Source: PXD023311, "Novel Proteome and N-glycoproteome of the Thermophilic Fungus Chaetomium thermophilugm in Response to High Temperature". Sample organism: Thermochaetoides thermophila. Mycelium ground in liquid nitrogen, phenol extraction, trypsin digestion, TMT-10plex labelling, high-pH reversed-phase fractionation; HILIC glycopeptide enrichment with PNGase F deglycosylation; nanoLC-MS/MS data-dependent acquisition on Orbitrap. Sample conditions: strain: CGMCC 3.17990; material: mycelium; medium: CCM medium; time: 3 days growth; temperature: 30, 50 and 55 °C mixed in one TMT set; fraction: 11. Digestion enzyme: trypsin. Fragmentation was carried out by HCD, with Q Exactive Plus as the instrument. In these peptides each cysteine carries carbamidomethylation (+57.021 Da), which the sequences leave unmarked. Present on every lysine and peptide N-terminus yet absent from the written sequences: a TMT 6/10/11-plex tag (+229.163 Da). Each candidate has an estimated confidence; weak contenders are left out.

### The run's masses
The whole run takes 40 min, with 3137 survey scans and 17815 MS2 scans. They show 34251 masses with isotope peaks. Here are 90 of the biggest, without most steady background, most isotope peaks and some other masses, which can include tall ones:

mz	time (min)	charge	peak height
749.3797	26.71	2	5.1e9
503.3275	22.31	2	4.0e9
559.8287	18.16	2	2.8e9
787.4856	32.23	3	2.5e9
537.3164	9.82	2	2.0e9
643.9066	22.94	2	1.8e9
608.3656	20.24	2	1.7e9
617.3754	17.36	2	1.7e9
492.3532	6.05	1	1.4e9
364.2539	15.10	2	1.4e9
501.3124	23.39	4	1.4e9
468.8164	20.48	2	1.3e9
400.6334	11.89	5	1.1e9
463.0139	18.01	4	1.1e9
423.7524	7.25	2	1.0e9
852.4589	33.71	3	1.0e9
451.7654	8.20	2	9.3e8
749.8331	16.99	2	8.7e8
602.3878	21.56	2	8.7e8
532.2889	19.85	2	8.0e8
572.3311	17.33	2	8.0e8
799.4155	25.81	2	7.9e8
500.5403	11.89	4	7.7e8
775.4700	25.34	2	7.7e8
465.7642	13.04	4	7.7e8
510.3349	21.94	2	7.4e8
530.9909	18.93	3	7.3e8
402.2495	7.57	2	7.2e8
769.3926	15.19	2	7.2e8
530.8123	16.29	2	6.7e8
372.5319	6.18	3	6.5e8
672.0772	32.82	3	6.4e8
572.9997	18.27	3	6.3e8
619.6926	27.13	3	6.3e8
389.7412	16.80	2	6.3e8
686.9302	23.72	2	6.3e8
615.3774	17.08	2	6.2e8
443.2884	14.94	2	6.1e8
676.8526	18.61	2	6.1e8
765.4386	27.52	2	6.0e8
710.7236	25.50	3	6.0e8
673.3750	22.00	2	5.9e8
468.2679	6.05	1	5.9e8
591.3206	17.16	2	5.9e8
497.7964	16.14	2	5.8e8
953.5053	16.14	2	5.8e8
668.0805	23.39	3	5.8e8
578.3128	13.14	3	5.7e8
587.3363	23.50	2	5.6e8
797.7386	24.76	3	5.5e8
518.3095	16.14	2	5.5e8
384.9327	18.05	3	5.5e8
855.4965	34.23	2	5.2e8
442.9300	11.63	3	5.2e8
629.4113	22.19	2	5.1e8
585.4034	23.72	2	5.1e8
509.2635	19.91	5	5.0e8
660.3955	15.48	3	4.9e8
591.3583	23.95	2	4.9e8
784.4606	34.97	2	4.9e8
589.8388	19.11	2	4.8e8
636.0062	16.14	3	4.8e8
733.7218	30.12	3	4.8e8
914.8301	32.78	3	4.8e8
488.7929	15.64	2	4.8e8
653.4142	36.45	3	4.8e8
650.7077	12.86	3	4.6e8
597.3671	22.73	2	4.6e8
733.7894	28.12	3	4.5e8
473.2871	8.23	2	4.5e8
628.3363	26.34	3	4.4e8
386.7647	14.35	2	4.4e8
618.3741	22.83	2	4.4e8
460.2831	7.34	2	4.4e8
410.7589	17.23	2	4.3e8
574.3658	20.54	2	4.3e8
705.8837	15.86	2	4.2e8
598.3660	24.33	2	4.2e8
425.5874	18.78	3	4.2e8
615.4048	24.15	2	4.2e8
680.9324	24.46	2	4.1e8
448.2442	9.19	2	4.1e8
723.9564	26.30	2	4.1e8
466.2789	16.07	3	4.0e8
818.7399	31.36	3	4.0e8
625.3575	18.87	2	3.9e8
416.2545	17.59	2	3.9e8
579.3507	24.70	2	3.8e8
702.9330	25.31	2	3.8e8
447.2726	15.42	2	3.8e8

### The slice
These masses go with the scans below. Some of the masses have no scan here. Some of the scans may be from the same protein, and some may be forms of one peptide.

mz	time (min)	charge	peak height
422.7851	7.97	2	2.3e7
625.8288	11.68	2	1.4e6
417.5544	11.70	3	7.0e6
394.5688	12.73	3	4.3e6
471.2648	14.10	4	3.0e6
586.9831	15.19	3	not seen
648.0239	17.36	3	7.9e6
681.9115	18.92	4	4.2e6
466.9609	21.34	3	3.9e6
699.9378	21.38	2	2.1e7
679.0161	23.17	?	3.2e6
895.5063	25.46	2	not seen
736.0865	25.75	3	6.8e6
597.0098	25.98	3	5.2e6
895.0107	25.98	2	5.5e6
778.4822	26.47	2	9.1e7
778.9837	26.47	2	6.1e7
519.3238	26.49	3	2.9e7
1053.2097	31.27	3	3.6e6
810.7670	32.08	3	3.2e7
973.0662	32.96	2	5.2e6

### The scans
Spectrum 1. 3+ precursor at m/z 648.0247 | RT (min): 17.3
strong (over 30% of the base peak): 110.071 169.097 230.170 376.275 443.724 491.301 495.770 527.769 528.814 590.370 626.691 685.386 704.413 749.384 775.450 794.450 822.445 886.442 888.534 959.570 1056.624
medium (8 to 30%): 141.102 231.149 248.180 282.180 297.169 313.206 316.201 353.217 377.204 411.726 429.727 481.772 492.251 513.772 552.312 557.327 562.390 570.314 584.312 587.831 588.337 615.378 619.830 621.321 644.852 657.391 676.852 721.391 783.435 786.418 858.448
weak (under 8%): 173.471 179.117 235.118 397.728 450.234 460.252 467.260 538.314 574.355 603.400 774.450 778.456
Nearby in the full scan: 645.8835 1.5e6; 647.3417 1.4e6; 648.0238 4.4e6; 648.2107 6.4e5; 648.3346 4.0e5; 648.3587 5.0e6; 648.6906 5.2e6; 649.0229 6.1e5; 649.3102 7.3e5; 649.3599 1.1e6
Shortlist:
- M[+15.9949]PFQHPALANVDK	secure, 99%
Source protein: Ribonuclease III-like protein (CTHT_0050320, G0SCV2, Chaetomium thermophilum)
Marked peaks: 376.28 -> y1; 491.30 -> y2; 590.37 -> y3; 704.41 -> y4; 775.45 -> y5; 888.53 -> y6; 959.57 -> y7; 1056.62 -> y8; 528.81 -> y8^2+; 783.44 -> y12^2+; 377.20 -> b1; 621.32 -> b3; 749.38 -> b4; 886.44 -> b5; 443.72 -> b5^2+; 492.25 -> b6^2+; 527.77 -> b7^2+; 584.31 -> b8^2+; 619.83 -> b9^2+; 676.85 -> b10^2+; 588.34 -> y9-18^2+; 557.33 -> b3-64; 685.39 -> b4-64; 822.45 -> b5-64; 721.39 -> a4; 858.45 -> a5; 626.69 -> parent-64^3+; 141.10 -> internal-PA-28; 169.10 -> internal-PA; 235.12 -> internal-HP; 282.18 -> internal-PAL; 353.22 -> internal-PALA; 467.26 -> internal-PALAN; 110.07 -> imm H; 230.17 -> cleaved tag

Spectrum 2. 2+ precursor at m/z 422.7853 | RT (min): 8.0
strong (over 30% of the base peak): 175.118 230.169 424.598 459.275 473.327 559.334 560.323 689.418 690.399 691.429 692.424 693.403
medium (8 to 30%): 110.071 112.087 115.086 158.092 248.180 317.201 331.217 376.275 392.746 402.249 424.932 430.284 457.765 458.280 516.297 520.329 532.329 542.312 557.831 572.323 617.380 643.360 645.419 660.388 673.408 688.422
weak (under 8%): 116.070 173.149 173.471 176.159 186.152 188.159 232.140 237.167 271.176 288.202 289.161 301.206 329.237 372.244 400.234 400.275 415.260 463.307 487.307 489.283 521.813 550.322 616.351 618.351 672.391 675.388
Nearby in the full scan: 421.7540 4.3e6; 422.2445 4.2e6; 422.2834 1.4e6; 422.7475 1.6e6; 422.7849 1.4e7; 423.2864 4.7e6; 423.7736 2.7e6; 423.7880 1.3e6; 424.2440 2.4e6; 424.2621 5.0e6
Shortlist: unassigned

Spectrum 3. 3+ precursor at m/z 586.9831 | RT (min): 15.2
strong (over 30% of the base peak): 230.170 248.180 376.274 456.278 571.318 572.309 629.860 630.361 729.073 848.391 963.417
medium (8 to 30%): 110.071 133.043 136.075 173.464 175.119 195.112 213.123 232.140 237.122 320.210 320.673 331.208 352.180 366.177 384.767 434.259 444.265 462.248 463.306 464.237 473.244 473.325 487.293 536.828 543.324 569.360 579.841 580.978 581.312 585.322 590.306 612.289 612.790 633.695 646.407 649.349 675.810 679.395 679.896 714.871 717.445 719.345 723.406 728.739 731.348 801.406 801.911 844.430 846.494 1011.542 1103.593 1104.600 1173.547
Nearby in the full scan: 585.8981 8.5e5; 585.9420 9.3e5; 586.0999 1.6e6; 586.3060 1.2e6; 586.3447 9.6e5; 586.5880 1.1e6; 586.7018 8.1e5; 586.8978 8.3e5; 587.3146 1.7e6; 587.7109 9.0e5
Shortlist:
- RVTPIDEEQMVGR	secure, 99%
Source protein: Large ribosomal subunit protein mL50 (CTHT_0044990, G0S991, Chaetomium thermophilum)
Marked peaks: 175.12 -> y1; 232.14 -> y2; 331.21 -> y3; 462.25 -> y4; 590.31 -> y5; 719.35 -> y6; 848.39 -> y7; 963.42 -> y8; 1173.55 -> y10; 456.28 -> b6^2+; 585.32 -> b8^2+; 649.35 -> b9^2+; 714.87 -> b10^2+; 569.36 -> b3-17; 580.98 -> parent-18^3+; 581.31 -> parent-17^3+; 230.17 -> cleaved tag

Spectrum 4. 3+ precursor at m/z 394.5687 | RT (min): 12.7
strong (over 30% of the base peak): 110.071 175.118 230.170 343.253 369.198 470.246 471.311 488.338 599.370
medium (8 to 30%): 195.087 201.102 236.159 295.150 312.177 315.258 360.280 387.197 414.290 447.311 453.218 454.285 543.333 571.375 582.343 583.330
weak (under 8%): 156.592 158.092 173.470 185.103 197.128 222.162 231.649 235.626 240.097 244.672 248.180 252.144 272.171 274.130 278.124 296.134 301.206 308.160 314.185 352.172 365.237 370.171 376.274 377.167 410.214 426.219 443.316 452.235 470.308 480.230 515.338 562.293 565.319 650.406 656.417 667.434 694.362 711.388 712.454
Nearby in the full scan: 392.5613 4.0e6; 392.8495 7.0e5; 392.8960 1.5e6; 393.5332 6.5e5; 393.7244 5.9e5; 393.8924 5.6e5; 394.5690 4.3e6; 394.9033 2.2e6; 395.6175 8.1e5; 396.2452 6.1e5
Shortlist:
- IQQLTGHR	secure, 99%
Source protein: Large ribosomal subunit protein mL50 (CTHT_0044990, G0S991, Chaetomium thermophilum)
Marked peaks: 175.12 -> y1; 312.18 -> y2; 156.59 -> y2^2+; 369.20 -> y3; 185.10 -> y3^2+; 470.25 -> y4; 235.63 -> y4^2+; 583.33 -> y5; 711.39 -> y6; 343.25 -> b1; 471.31 -> b2; 599.37 -> b3; 712.45 -> b4; 158.09 -> y1-17; 295.15 -> y2-17; 352.17 -> y3-17; 452.24 -> y4-18; 453.22 -> y4-17; 565.32 -> y5-18; 694.36 -> y6-17; 454.29 -> b2-17; 582.34 -> b3-17; 315.26 -> a1; 443.32 -> a2; 571.38 -> a3; 195.09 -> internal-GH; 278.12 -> internal-TGH-18; 296.13 -> internal-TGH; 110.07 -> imm H; 230.17 -> cleaved tag

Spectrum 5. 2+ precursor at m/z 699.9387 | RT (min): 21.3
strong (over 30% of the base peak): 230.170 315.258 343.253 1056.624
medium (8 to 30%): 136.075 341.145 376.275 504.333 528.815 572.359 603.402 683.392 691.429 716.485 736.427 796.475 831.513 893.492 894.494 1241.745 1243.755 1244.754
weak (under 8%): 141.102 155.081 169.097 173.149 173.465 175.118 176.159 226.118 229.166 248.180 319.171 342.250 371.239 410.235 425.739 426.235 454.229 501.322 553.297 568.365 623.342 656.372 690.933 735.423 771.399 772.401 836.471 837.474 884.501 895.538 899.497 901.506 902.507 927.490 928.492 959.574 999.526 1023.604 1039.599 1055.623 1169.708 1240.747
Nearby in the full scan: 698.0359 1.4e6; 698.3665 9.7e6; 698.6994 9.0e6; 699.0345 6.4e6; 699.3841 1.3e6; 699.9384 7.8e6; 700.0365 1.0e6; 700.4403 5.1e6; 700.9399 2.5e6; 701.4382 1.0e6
Shortlist:
- LPQDIVQK	secure, 99%
Source protein: Ribonuclease III-like protein (CTHT_0050320, G0SCV2, Chaetomium thermophilum)
Marked peaks: 376.28 -> y1; 504.33 -> y2; 603.40 -> y3; 716.49 -> y4; 831.51 -> y5; 959.57 -> y6; 1056.62 -> y7; 528.82 -> y7^2+; 343.25 -> b1; 568.37 -> b3; 683.39 -> b4; 796.48 -> b5; 895.54 -> b6; 1023.60 -> b7; 1039.60 -> y7-17; 315.26 -> a1; 690.93 -> parent-18^2+; 691.43 -> parent-17^2+; 226.12 -> internal-PQ; 341.15 -> internal-PQD; 454.23 -> internal-PQDI; 553.30 -> internal-PQDIV; 230.17 -> cleaved tag

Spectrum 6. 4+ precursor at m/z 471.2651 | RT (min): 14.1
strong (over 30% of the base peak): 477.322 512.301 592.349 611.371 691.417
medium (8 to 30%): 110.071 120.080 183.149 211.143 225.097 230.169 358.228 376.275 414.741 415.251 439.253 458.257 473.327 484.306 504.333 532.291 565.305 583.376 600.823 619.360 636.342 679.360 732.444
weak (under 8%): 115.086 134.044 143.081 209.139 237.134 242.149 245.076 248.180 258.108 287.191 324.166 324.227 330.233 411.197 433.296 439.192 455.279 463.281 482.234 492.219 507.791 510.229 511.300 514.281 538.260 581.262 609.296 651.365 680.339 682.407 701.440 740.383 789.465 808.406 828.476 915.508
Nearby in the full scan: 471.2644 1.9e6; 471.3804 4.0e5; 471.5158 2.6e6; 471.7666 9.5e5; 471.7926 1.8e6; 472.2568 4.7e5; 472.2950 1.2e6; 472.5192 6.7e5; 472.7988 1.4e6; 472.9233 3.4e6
Shortlist: none found

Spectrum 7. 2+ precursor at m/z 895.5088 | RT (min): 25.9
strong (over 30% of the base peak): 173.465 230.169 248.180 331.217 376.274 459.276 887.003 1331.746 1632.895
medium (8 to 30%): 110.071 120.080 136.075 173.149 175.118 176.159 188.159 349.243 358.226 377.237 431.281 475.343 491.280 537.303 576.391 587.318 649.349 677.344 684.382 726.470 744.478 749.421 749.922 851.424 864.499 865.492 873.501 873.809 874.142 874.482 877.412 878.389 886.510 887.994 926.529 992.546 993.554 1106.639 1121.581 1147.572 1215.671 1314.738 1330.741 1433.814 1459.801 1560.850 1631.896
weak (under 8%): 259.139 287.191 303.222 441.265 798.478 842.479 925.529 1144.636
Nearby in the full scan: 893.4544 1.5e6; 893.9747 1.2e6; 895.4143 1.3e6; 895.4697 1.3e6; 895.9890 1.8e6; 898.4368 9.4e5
Shortlist:
- TQPQLQFAAVSLTR selected as M+1	favoured, 80%
Source protein: Large ribosomal subunit protein mL50 (CTHT_0044990, G0S991, Chaetomium thermophilum), if the peptide is right
Marked peaks: 175.12 -> y1; 864.50 -> y8; 992.55 -> y9; 1330.74 -> y12; 331.22 -> b1; 459.28 -> b2; 684.38 -> b4; 925.53 -> b6; 259.14 -> y2-17; 1215.67 -> y11-18; 441.27 -> b2-18; 303.22 -> a1; 431.28 -> a2; 120.08 -> imm F; 230.17 -> cleaved tag; 926.53 -> b6 M+1; 993.55 -> y9 M+1; 1331.75 -> y12 M+1

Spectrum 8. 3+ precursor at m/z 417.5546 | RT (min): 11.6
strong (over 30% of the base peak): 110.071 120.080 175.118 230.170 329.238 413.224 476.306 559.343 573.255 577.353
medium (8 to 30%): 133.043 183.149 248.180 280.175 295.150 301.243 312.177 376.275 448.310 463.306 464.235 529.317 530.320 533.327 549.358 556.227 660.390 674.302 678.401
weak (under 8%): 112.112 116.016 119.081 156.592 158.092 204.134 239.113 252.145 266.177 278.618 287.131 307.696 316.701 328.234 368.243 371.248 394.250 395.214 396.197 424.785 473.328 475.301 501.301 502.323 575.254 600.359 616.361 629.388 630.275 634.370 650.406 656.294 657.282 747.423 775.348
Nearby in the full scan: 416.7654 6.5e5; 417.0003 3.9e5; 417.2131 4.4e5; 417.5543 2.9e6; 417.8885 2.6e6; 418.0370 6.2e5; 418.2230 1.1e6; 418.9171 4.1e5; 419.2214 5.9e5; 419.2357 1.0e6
Shortlist:
- VFTTCTHR	secure, 99%
Source protein: G domain-containing protein (CTHT_0071850, G0SFR6, Chaetomium thermophilum)
Marked peaks: 175.12 -> y1; 312.18 -> y2; 156.59 -> y2^2+; 413.22 -> y3; 573.26 -> y4; 287.13 -> y4^2+; 674.30 -> y5; 775.35 -> y6; 329.24 -> b1; 476.31 -> b2; 577.35 -> b3; 678.40 -> b4; 158.09 -> y1-17; 295.15 -> y2-17; 395.21 -> y3-18; 396.20 -> y3-17; 556.23 -> y4-17; 278.62 -> y4-17^2+; 656.29 -> y5-18; 657.28 -> y5-17; 559.34 -> b3-18; 660.39 -> b4-18; 301.24 -> a1; 448.31 -> a2; 549.36 -> a3; 650.41 -> a4; 239.11 -> internal-TH; 110.07 -> imm H; 120.08 -> imm F; 133.04 -> imm C(cam); 230.17 -> cleaved tag

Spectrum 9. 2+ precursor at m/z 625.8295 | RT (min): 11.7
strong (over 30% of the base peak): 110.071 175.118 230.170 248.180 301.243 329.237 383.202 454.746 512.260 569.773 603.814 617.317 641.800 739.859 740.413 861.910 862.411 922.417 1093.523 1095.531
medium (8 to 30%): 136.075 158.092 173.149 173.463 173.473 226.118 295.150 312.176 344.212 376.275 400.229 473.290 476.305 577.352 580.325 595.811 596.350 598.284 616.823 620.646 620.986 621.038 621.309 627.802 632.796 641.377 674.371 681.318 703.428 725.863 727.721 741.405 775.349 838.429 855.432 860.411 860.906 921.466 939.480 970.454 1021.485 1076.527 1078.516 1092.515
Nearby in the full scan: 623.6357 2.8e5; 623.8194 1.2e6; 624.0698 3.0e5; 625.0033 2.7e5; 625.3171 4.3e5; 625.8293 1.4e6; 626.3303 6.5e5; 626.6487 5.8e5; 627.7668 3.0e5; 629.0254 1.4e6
The same neutral mass as scan 8, in a different charge state and at about the same time. Shared peaks include scan 8's b1, b2, b3, y1, y2 and y6.
Shortlist:
- VFTTCTHR	secure, 99%
Source protein: G domain-containing protein (CTHT_0071850, G0SFR6, Chaetomium thermophilum)
Marked peaks: 175.12 -> y1; 312.18 -> y2; 775.35 -> y6; 922.42 -> y7; 329.24 -> b1; 476.31 -> b2; 577.35 -> b3; 838.43 -> b5; 939.48 -> b6; 1076.53 -> b7; 158.09 -> y1-17; 295.15 -> y2-17; 921.47 -> b6-18; 301.24 -> a1; 616.82 -> parent-18^2+; 617.32 -> parent-17^2+; 110.07 -> imm H; 230.17 -> cleaved tag

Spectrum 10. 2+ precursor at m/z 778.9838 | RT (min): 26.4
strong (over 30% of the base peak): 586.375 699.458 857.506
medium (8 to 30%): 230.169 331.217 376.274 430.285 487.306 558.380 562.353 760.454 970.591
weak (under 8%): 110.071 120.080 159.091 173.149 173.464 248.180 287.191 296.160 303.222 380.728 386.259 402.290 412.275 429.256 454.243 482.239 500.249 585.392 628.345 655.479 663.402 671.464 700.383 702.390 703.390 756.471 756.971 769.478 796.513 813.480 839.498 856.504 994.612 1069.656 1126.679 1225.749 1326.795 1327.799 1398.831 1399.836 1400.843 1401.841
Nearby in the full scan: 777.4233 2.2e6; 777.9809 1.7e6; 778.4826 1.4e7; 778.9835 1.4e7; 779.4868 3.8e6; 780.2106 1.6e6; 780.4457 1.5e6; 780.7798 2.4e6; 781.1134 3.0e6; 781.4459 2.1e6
Shortlist:
- TVGVLPPTWK selected as M+1	secure, 99%
Source protein: 40S ribosomal protein S13-like protein (CTHT_0003530, G0RZM9, Chaetomium thermophilum)
Marked peaks: 376.27 -> y1; 562.35 -> y2; 663.40 -> y3; 760.45 -> y4; 857.51 -> y5; 429.26 -> y5^2+; 970.59 -> y6; 1069.66 -> y7; 1126.68 -> y8; 1225.75 -> y9; 331.22 -> b1; 430.29 -> b2; 487.31 -> b3; 586.38 -> b4; 699.46 -> b5; 796.51 -> b6; 994.61 -> b8; 839.50 -> y5-18; 412.28 -> b2-18; 303.22 -> a1; 402.29 -> a2; 558.38 -> a4; 671.46 -> a5; 769.48 -> parent-18^2+; 296.16 -> internal-PPT; 482.24 -> internal-PPTW; 159.09 -> imm W; 230.17 -> cleaved tag

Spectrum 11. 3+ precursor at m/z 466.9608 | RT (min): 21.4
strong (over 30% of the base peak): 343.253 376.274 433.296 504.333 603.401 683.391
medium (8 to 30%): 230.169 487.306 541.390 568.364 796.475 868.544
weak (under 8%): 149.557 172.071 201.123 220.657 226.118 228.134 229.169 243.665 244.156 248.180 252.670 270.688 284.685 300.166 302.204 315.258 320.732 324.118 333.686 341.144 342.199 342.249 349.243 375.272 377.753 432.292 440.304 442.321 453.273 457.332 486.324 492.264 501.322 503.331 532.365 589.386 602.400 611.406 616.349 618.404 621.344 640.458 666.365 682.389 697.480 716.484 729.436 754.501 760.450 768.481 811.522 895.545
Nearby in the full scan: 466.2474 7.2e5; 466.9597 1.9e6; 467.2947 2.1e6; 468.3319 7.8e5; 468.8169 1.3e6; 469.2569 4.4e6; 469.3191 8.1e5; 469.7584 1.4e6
Same neutral mass as scan 5, in a different charge state and at about the same time. Shared peaks include that scan's b3, b4, b5, b6, y1, y2, y3 and y4.
Shortlist:
- LPQDIVQK	secure, 99%
Source protein: Ribonuclease III-like protein (CTHT_0050320, G0SCV2, Chaetomium thermophilum)
Marked peaks: 376.27 -> y1; 504.33 -> y2; 252.67 -> y2^2+; 603.40 -> y3; 302.20 -> y3^2+; 716.48 -> y4; 343.25 -> b1; 440.30 -> b2; 568.36 -> b3; 683.39 -> b4; 796.48 -> b5; 895.55 -> b6; 486.32 -> y2-18; 487.31 -> y2-17; 244.16 -> y2-17^2+; 666.37 -> b4-17; 315.26 -> a1; 768.48 -> a5; 226.12 -> internal-PQ; 228.13 -> internal-VQ; 341.14 -> internal-PQD; 230.17 -> cleaved tag

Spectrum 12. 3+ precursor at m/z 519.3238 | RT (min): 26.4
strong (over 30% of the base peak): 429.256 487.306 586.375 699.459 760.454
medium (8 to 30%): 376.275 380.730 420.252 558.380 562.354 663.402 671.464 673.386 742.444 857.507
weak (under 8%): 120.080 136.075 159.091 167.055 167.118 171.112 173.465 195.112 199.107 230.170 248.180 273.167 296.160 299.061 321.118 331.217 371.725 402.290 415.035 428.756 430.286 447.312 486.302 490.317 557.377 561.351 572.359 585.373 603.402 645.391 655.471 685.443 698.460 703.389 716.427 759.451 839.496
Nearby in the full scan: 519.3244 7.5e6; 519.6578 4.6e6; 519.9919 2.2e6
Shortlist:
- TVGVLPPTWK	secure, 99%
Source protein: 40S ribosomal protein S13-like protein (CTHT_0003530, G0RZM9, Chaetomium thermophilum)
Marked peaks: 376.28 -> y1; 562.35 -> y2; 663.40 -> y3; 760.45 -> y4; 380.73 -> y4^2+; 857.51 -> y5; 429.26 -> y5^2+; 331.22 -> b1; 430.29 -> b2; 487.31 -> b3; 586.38 -> b4; 699.46 -> b5; 273.17 -> y2-17^2+; 645.39 -> y3-18; 742.44 -> y4-18; 371.73 -> y4-18^2+; 839.50 -> y5-18; 420.25 -> y5-18^2+; 402.29 -> a2; 558.38 -> a4; 671.46 -> a5; 167.12 -> internal-PP-28; 171.11 -> internal-PT-28; 195.11 -> internal-PP; 199.11 -> internal-PT; 296.16 -> internal-PPT; 159.09 -> imm W; 230.17 -> cleaved tag

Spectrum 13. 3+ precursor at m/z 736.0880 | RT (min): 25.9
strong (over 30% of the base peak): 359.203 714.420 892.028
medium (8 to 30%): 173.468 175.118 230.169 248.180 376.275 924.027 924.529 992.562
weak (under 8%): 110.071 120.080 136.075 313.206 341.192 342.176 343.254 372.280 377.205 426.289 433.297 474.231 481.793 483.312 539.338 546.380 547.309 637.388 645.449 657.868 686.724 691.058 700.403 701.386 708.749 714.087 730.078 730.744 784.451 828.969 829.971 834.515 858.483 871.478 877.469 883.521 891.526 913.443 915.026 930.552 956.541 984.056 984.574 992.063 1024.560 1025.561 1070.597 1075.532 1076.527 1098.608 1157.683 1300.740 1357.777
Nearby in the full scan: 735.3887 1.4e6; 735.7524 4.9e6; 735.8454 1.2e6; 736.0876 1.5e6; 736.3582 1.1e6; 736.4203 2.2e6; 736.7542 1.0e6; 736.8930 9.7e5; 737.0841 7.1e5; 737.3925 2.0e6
Shortlist:
- M[+15.9949]LGPGFSINIVKDPSR selected as M+1	secure, 99%
Source protein: Ribonuclease III-like protein (CTHT_0050320, G0SCV2, Chaetomium thermophilum)
Marked peaks: 175.12 -> y1; 359.20 -> y3; 474.23 -> y4; 930.55 -> y6; 1157.68 -> y8; 829.97 -> y13^2+; 858.48 -> y14^2+; 915.03 -> y15^2+; 377.21 -> b1; 547.31 -> b3; 701.39 -> b5; 924.03 -> b13^2+; 341.19 -> y3-18; 342.18 -> y3-17; 426.29 -> b2-64; 483.31 -> b3-64; 637.39 -> b5-64; 784.45 -> b6-64; 984.57 -> b8-64; 1098.61 -> b9-64; 714.42 -> parent-64^3+; 730.08 -> parent-17^3+; 120.08 -> imm F; 230.17 -> cleaved tag; 924.53 -> b13^2+ M+1

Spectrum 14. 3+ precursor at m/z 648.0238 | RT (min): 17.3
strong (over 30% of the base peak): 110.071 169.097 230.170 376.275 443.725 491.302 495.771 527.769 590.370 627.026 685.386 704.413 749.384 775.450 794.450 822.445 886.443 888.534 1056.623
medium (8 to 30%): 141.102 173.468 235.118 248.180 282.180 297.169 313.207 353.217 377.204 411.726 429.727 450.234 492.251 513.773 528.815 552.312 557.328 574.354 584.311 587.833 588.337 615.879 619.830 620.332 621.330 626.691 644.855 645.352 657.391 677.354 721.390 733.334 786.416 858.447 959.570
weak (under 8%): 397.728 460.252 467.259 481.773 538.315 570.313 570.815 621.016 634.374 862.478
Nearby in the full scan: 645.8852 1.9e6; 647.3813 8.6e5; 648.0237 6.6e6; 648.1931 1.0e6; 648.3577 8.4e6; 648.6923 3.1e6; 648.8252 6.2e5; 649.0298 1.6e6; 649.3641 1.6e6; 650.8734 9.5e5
The same precursor as scan 1 and at about the same time. Shared peaks include scan 1's y2, y3, y4, y5, y6, y7, y8 and y8^2+.
Shortlist:
- M[+15.9949]PFQHPALANVDK	secure, 99%
Source protein: Ribonuclease III-like protein (CTHT_0050320, G0SCV2, Chaetomium thermophilum)
Marked peaks: 376.28 -> y1; 491.30 -> y2; 590.37 -> y3; 704.41 -> y4; 775.45 -> y5; 888.53 -> y6; 959.57 -> y7; 1056.62 -> y8; 528.82 -> y8^2+; 377.20 -> b1; 621.33 -> b3; 749.38 -> b4; 886.44 -> b5; 443.73 -> b5^2+; 492.25 -> b6^2+; 527.77 -> b7^2+; 584.31 -> b8^2+; 619.83 -> b9^2+; 588.34 -> y9-18^2+; 557.33 -> b3-64; 685.39 -> b4-64; 822.45 -> b5-64; 721.39 -> a4; 858.45 -> a5; 626.69 -> parent-64^3+; 141.10 -> internal-PA-28; 169.10 -> internal-PA; 235.12 -> internal-HP; 282.18 -> internal-PAL; 353.22 -> internal-PALA; 467.26 -> internal-PALAN; 110.07 -> imm H; 230.17 -> cleaved tag; 620.33 -> b9^2+ M+1; 627.03 -> parent-64^3+ M+1

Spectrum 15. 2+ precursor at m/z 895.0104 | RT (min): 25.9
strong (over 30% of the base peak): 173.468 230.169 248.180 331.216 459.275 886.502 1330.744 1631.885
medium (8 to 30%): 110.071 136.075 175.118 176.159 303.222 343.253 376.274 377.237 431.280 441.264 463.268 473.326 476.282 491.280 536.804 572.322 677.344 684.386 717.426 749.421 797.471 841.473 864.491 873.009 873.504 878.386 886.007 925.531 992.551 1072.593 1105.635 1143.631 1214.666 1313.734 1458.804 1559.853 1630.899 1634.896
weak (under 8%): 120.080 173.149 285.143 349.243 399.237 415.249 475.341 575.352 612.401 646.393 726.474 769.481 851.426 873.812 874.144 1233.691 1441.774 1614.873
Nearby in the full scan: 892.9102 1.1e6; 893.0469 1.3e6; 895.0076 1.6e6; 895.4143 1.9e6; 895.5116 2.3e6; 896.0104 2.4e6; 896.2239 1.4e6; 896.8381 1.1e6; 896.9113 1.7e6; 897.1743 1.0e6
Shortlist:
- TQPQLQFAAVSLTR	secure, 99%
Source protein: Large ribosomal subunit protein mL50 (CTHT_0044990, G0S991, Chaetomium thermophilum)
Marked peaks: 175.12 -> y1; 476.28 -> y4; 575.35 -> y5; 646.39 -> y6; 717.43 -> y7; 864.49 -> y8; 992.55 -> y9; 1105.64 -> y10; 1233.69 -> y11; 1330.74 -> y12; 1458.80 -> y13; 331.22 -> b1; 459.28 -> b2; 684.39 -> b4; 797.47 -> b5; 925.53 -> b6; 1072.59 -> b7; 1143.63 -> b8; 1214.67 -> b9; 1313.73 -> b10; 1441.77 -> y13-17; 441.26 -> b2-18; 303.22 -> a1; 431.28 -> a2; 886.01 -> parent-18^2+; 886.50 -> parent-17^2+; 120.08 -> imm F; 230.17 -> cleaved tag

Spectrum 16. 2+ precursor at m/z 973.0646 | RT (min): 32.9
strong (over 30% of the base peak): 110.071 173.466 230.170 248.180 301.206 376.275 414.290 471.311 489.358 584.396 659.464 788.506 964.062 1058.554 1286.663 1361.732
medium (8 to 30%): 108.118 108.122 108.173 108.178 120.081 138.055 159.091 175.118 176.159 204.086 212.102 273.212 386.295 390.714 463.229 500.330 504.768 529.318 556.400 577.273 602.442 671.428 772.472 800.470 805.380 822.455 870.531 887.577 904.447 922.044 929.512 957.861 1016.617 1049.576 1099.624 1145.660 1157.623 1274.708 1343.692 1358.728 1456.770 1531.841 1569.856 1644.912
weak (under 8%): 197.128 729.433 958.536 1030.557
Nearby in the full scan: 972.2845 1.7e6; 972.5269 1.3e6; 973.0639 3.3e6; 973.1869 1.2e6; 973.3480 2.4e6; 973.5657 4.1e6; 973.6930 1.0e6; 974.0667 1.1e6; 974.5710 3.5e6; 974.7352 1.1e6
Shortlist:
- ALGLSEEEVEGLLK	secure, 99%
Source protein: Uncharacterized protein (CTHT_0073930, G0SHZ5, Chaetomium thermophilum)
Marked peaks: 376.28 -> y1; 489.36 -> y2; 602.44 -> y3; 659.46 -> y4; 788.51 -> y5; 887.58 -> y6; 1016.62 -> y7; 1145.66 -> y8; 1274.71 -> y9; 1361.73 -> y10; 1531.84 -> y12; 1644.91 -> y13; 301.21 -> b1; 414.29 -> b2; 471.31 -> b3; 584.40 -> b4; 671.43 -> b5; 800.47 -> b6; 929.51 -> b7; 1058.55 -> b8; 1157.62 -> b9; 1286.66 -> b10; 1343.69 -> b11; 1456.77 -> b12; 1569.86 -> b13; 273.21 -> a1; 386.30 -> a2; 556.40 -> a4; 772.47 -> a6; 1030.56 -> a8; 964.06 -> parent-18^2+; 230.17 -> cleaved tag

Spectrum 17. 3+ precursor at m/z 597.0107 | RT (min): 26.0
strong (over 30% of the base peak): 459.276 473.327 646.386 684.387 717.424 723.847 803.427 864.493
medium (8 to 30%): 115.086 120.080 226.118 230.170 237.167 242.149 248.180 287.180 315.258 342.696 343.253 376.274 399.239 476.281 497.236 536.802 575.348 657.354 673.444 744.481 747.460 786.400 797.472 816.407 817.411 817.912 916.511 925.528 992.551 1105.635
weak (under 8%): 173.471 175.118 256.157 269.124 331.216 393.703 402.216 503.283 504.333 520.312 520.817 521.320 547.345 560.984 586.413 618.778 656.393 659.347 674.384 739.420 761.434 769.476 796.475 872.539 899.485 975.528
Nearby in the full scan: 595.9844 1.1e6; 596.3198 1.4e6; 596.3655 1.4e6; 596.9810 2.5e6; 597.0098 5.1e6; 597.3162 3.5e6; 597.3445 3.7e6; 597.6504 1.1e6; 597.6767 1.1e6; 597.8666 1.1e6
Same neutral mass as scan 15, at another charge and at about the same time. The peaks in common include scan 15's y1, y4, y5, y6, y7, y8, y9 and y10.
Shortlist:
- TQPQLQFAAVSLTR	secure, 99%
Source protein: Large ribosomal subunit protein mL50 (CTHT_0044990, G0S991, Chaetomium thermophilum)
Marked peaks: 175.12 -> y1; 476.28 -> y4; 575.35 -> y5; 646.39 -> y6; 717.42 -> y7; 864.49 -> y8; 992.55 -> y9; 1105.64 -> y10; 331.22 -> b1; 459.28 -> b2; 684.39 -> b4; 797.47 -> b5; 925.53 -> b6; 975.53 -> y9-17; 656.39 -> a4; 769.48 -> a5; 226.12 -> internal-QP; 242.15 -> internal-QL; 120.08 -> imm F; 230.17 -> cleaved tag

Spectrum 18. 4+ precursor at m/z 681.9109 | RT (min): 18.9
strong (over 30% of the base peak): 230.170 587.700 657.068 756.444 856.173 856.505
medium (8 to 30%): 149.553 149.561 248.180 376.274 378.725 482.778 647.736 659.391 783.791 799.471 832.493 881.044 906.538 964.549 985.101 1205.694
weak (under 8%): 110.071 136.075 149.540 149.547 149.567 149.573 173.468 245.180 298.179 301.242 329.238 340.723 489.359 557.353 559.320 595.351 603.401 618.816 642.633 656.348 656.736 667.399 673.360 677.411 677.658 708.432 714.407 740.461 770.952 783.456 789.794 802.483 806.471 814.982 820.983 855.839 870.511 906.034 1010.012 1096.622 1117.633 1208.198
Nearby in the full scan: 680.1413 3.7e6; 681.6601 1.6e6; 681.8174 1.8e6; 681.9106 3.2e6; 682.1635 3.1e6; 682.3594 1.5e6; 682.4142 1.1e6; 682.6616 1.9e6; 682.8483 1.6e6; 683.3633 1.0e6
Shortlist: unidentified

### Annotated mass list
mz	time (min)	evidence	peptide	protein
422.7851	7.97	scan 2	unknown	-
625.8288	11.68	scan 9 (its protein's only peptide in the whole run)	VFTTCTHR	G domain-containing protein (G0SFR6) (rests on one peptide)
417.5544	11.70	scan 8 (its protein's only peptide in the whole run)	VFTTCTHR	G domain-containing protein (G0SFR6) (rests on one peptide)
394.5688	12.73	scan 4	IQQLTGHR	Large ribosomal subunit protein mL50 (G0S991)
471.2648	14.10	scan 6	unknown	-
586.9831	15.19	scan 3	RVTPIDEEQMVGR	Large ribosomal subunit protein mL50 (G0S991)
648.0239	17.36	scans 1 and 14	M[+15.9949]PFQHPALANVDK	Ribonuclease III-like protein (G0SCV2)
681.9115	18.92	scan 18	unknown	-
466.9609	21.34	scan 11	LPQDIVQK	Ribonuclease III-like protein (G0SCV2)
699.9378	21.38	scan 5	LPQDIVQK	Ribonuclease III-like protein (G0SCV2)
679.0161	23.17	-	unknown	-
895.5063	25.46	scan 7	TQPQLQFAAVSLTR selected as M+1 (uncertain)	Large ribosomal subunit protein mL50 (G0S991), if the peptide is right
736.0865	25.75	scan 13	M[+15.9949]LGPGFSINIVKDPSR selected as M+1	Ribonuclease III-like protein (G0SCV2)
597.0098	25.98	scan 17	TQPQLQFAAVSLTR	Large ribosomal subunit protein mL50 (G0S991)
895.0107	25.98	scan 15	TQPQLQFAAVSLTR	Large ribosomal subunit protein mL50 (G0S991)
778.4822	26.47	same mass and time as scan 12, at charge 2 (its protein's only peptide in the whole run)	TVGVLPPTWK	40S ribosomal protein S13-like protein (G0RZM9) (rests on one peptide)
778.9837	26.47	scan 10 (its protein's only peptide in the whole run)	TVGVLPPTWK selected as M+1	40S ribosomal protein S13-like protein (G0RZM9) (rests on one peptide)
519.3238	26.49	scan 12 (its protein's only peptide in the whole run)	TVGVLPPTWK	40S ribosomal protein S13-like protein (G0RZM9) (rests on one peptide)
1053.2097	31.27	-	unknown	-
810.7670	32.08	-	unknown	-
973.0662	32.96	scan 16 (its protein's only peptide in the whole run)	ALGLSEEEVEGLLK	Uncharacterized protein (G0SHZ5) (rests on one peptide)

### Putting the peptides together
- Scans 1, 5, 11, 13 and 14: 3 peptides of Ribonuclease III-like protein (CTHT_0050320, G0SCV2, Chaetomium thermophilum). These scans cover residues 72-87, 175-187 and 192-199 of its 539 residues.
- Scans 3, 4, 15 and 17: 3 peptides of Large ribosomal subunit protein mL50 (CTHT_0044990, G0S991, Chaetomium thermophilum). These scans cover residues 312-319, 369-381 and 833-846 of its 1139 residues. Scan 7 may belong here too.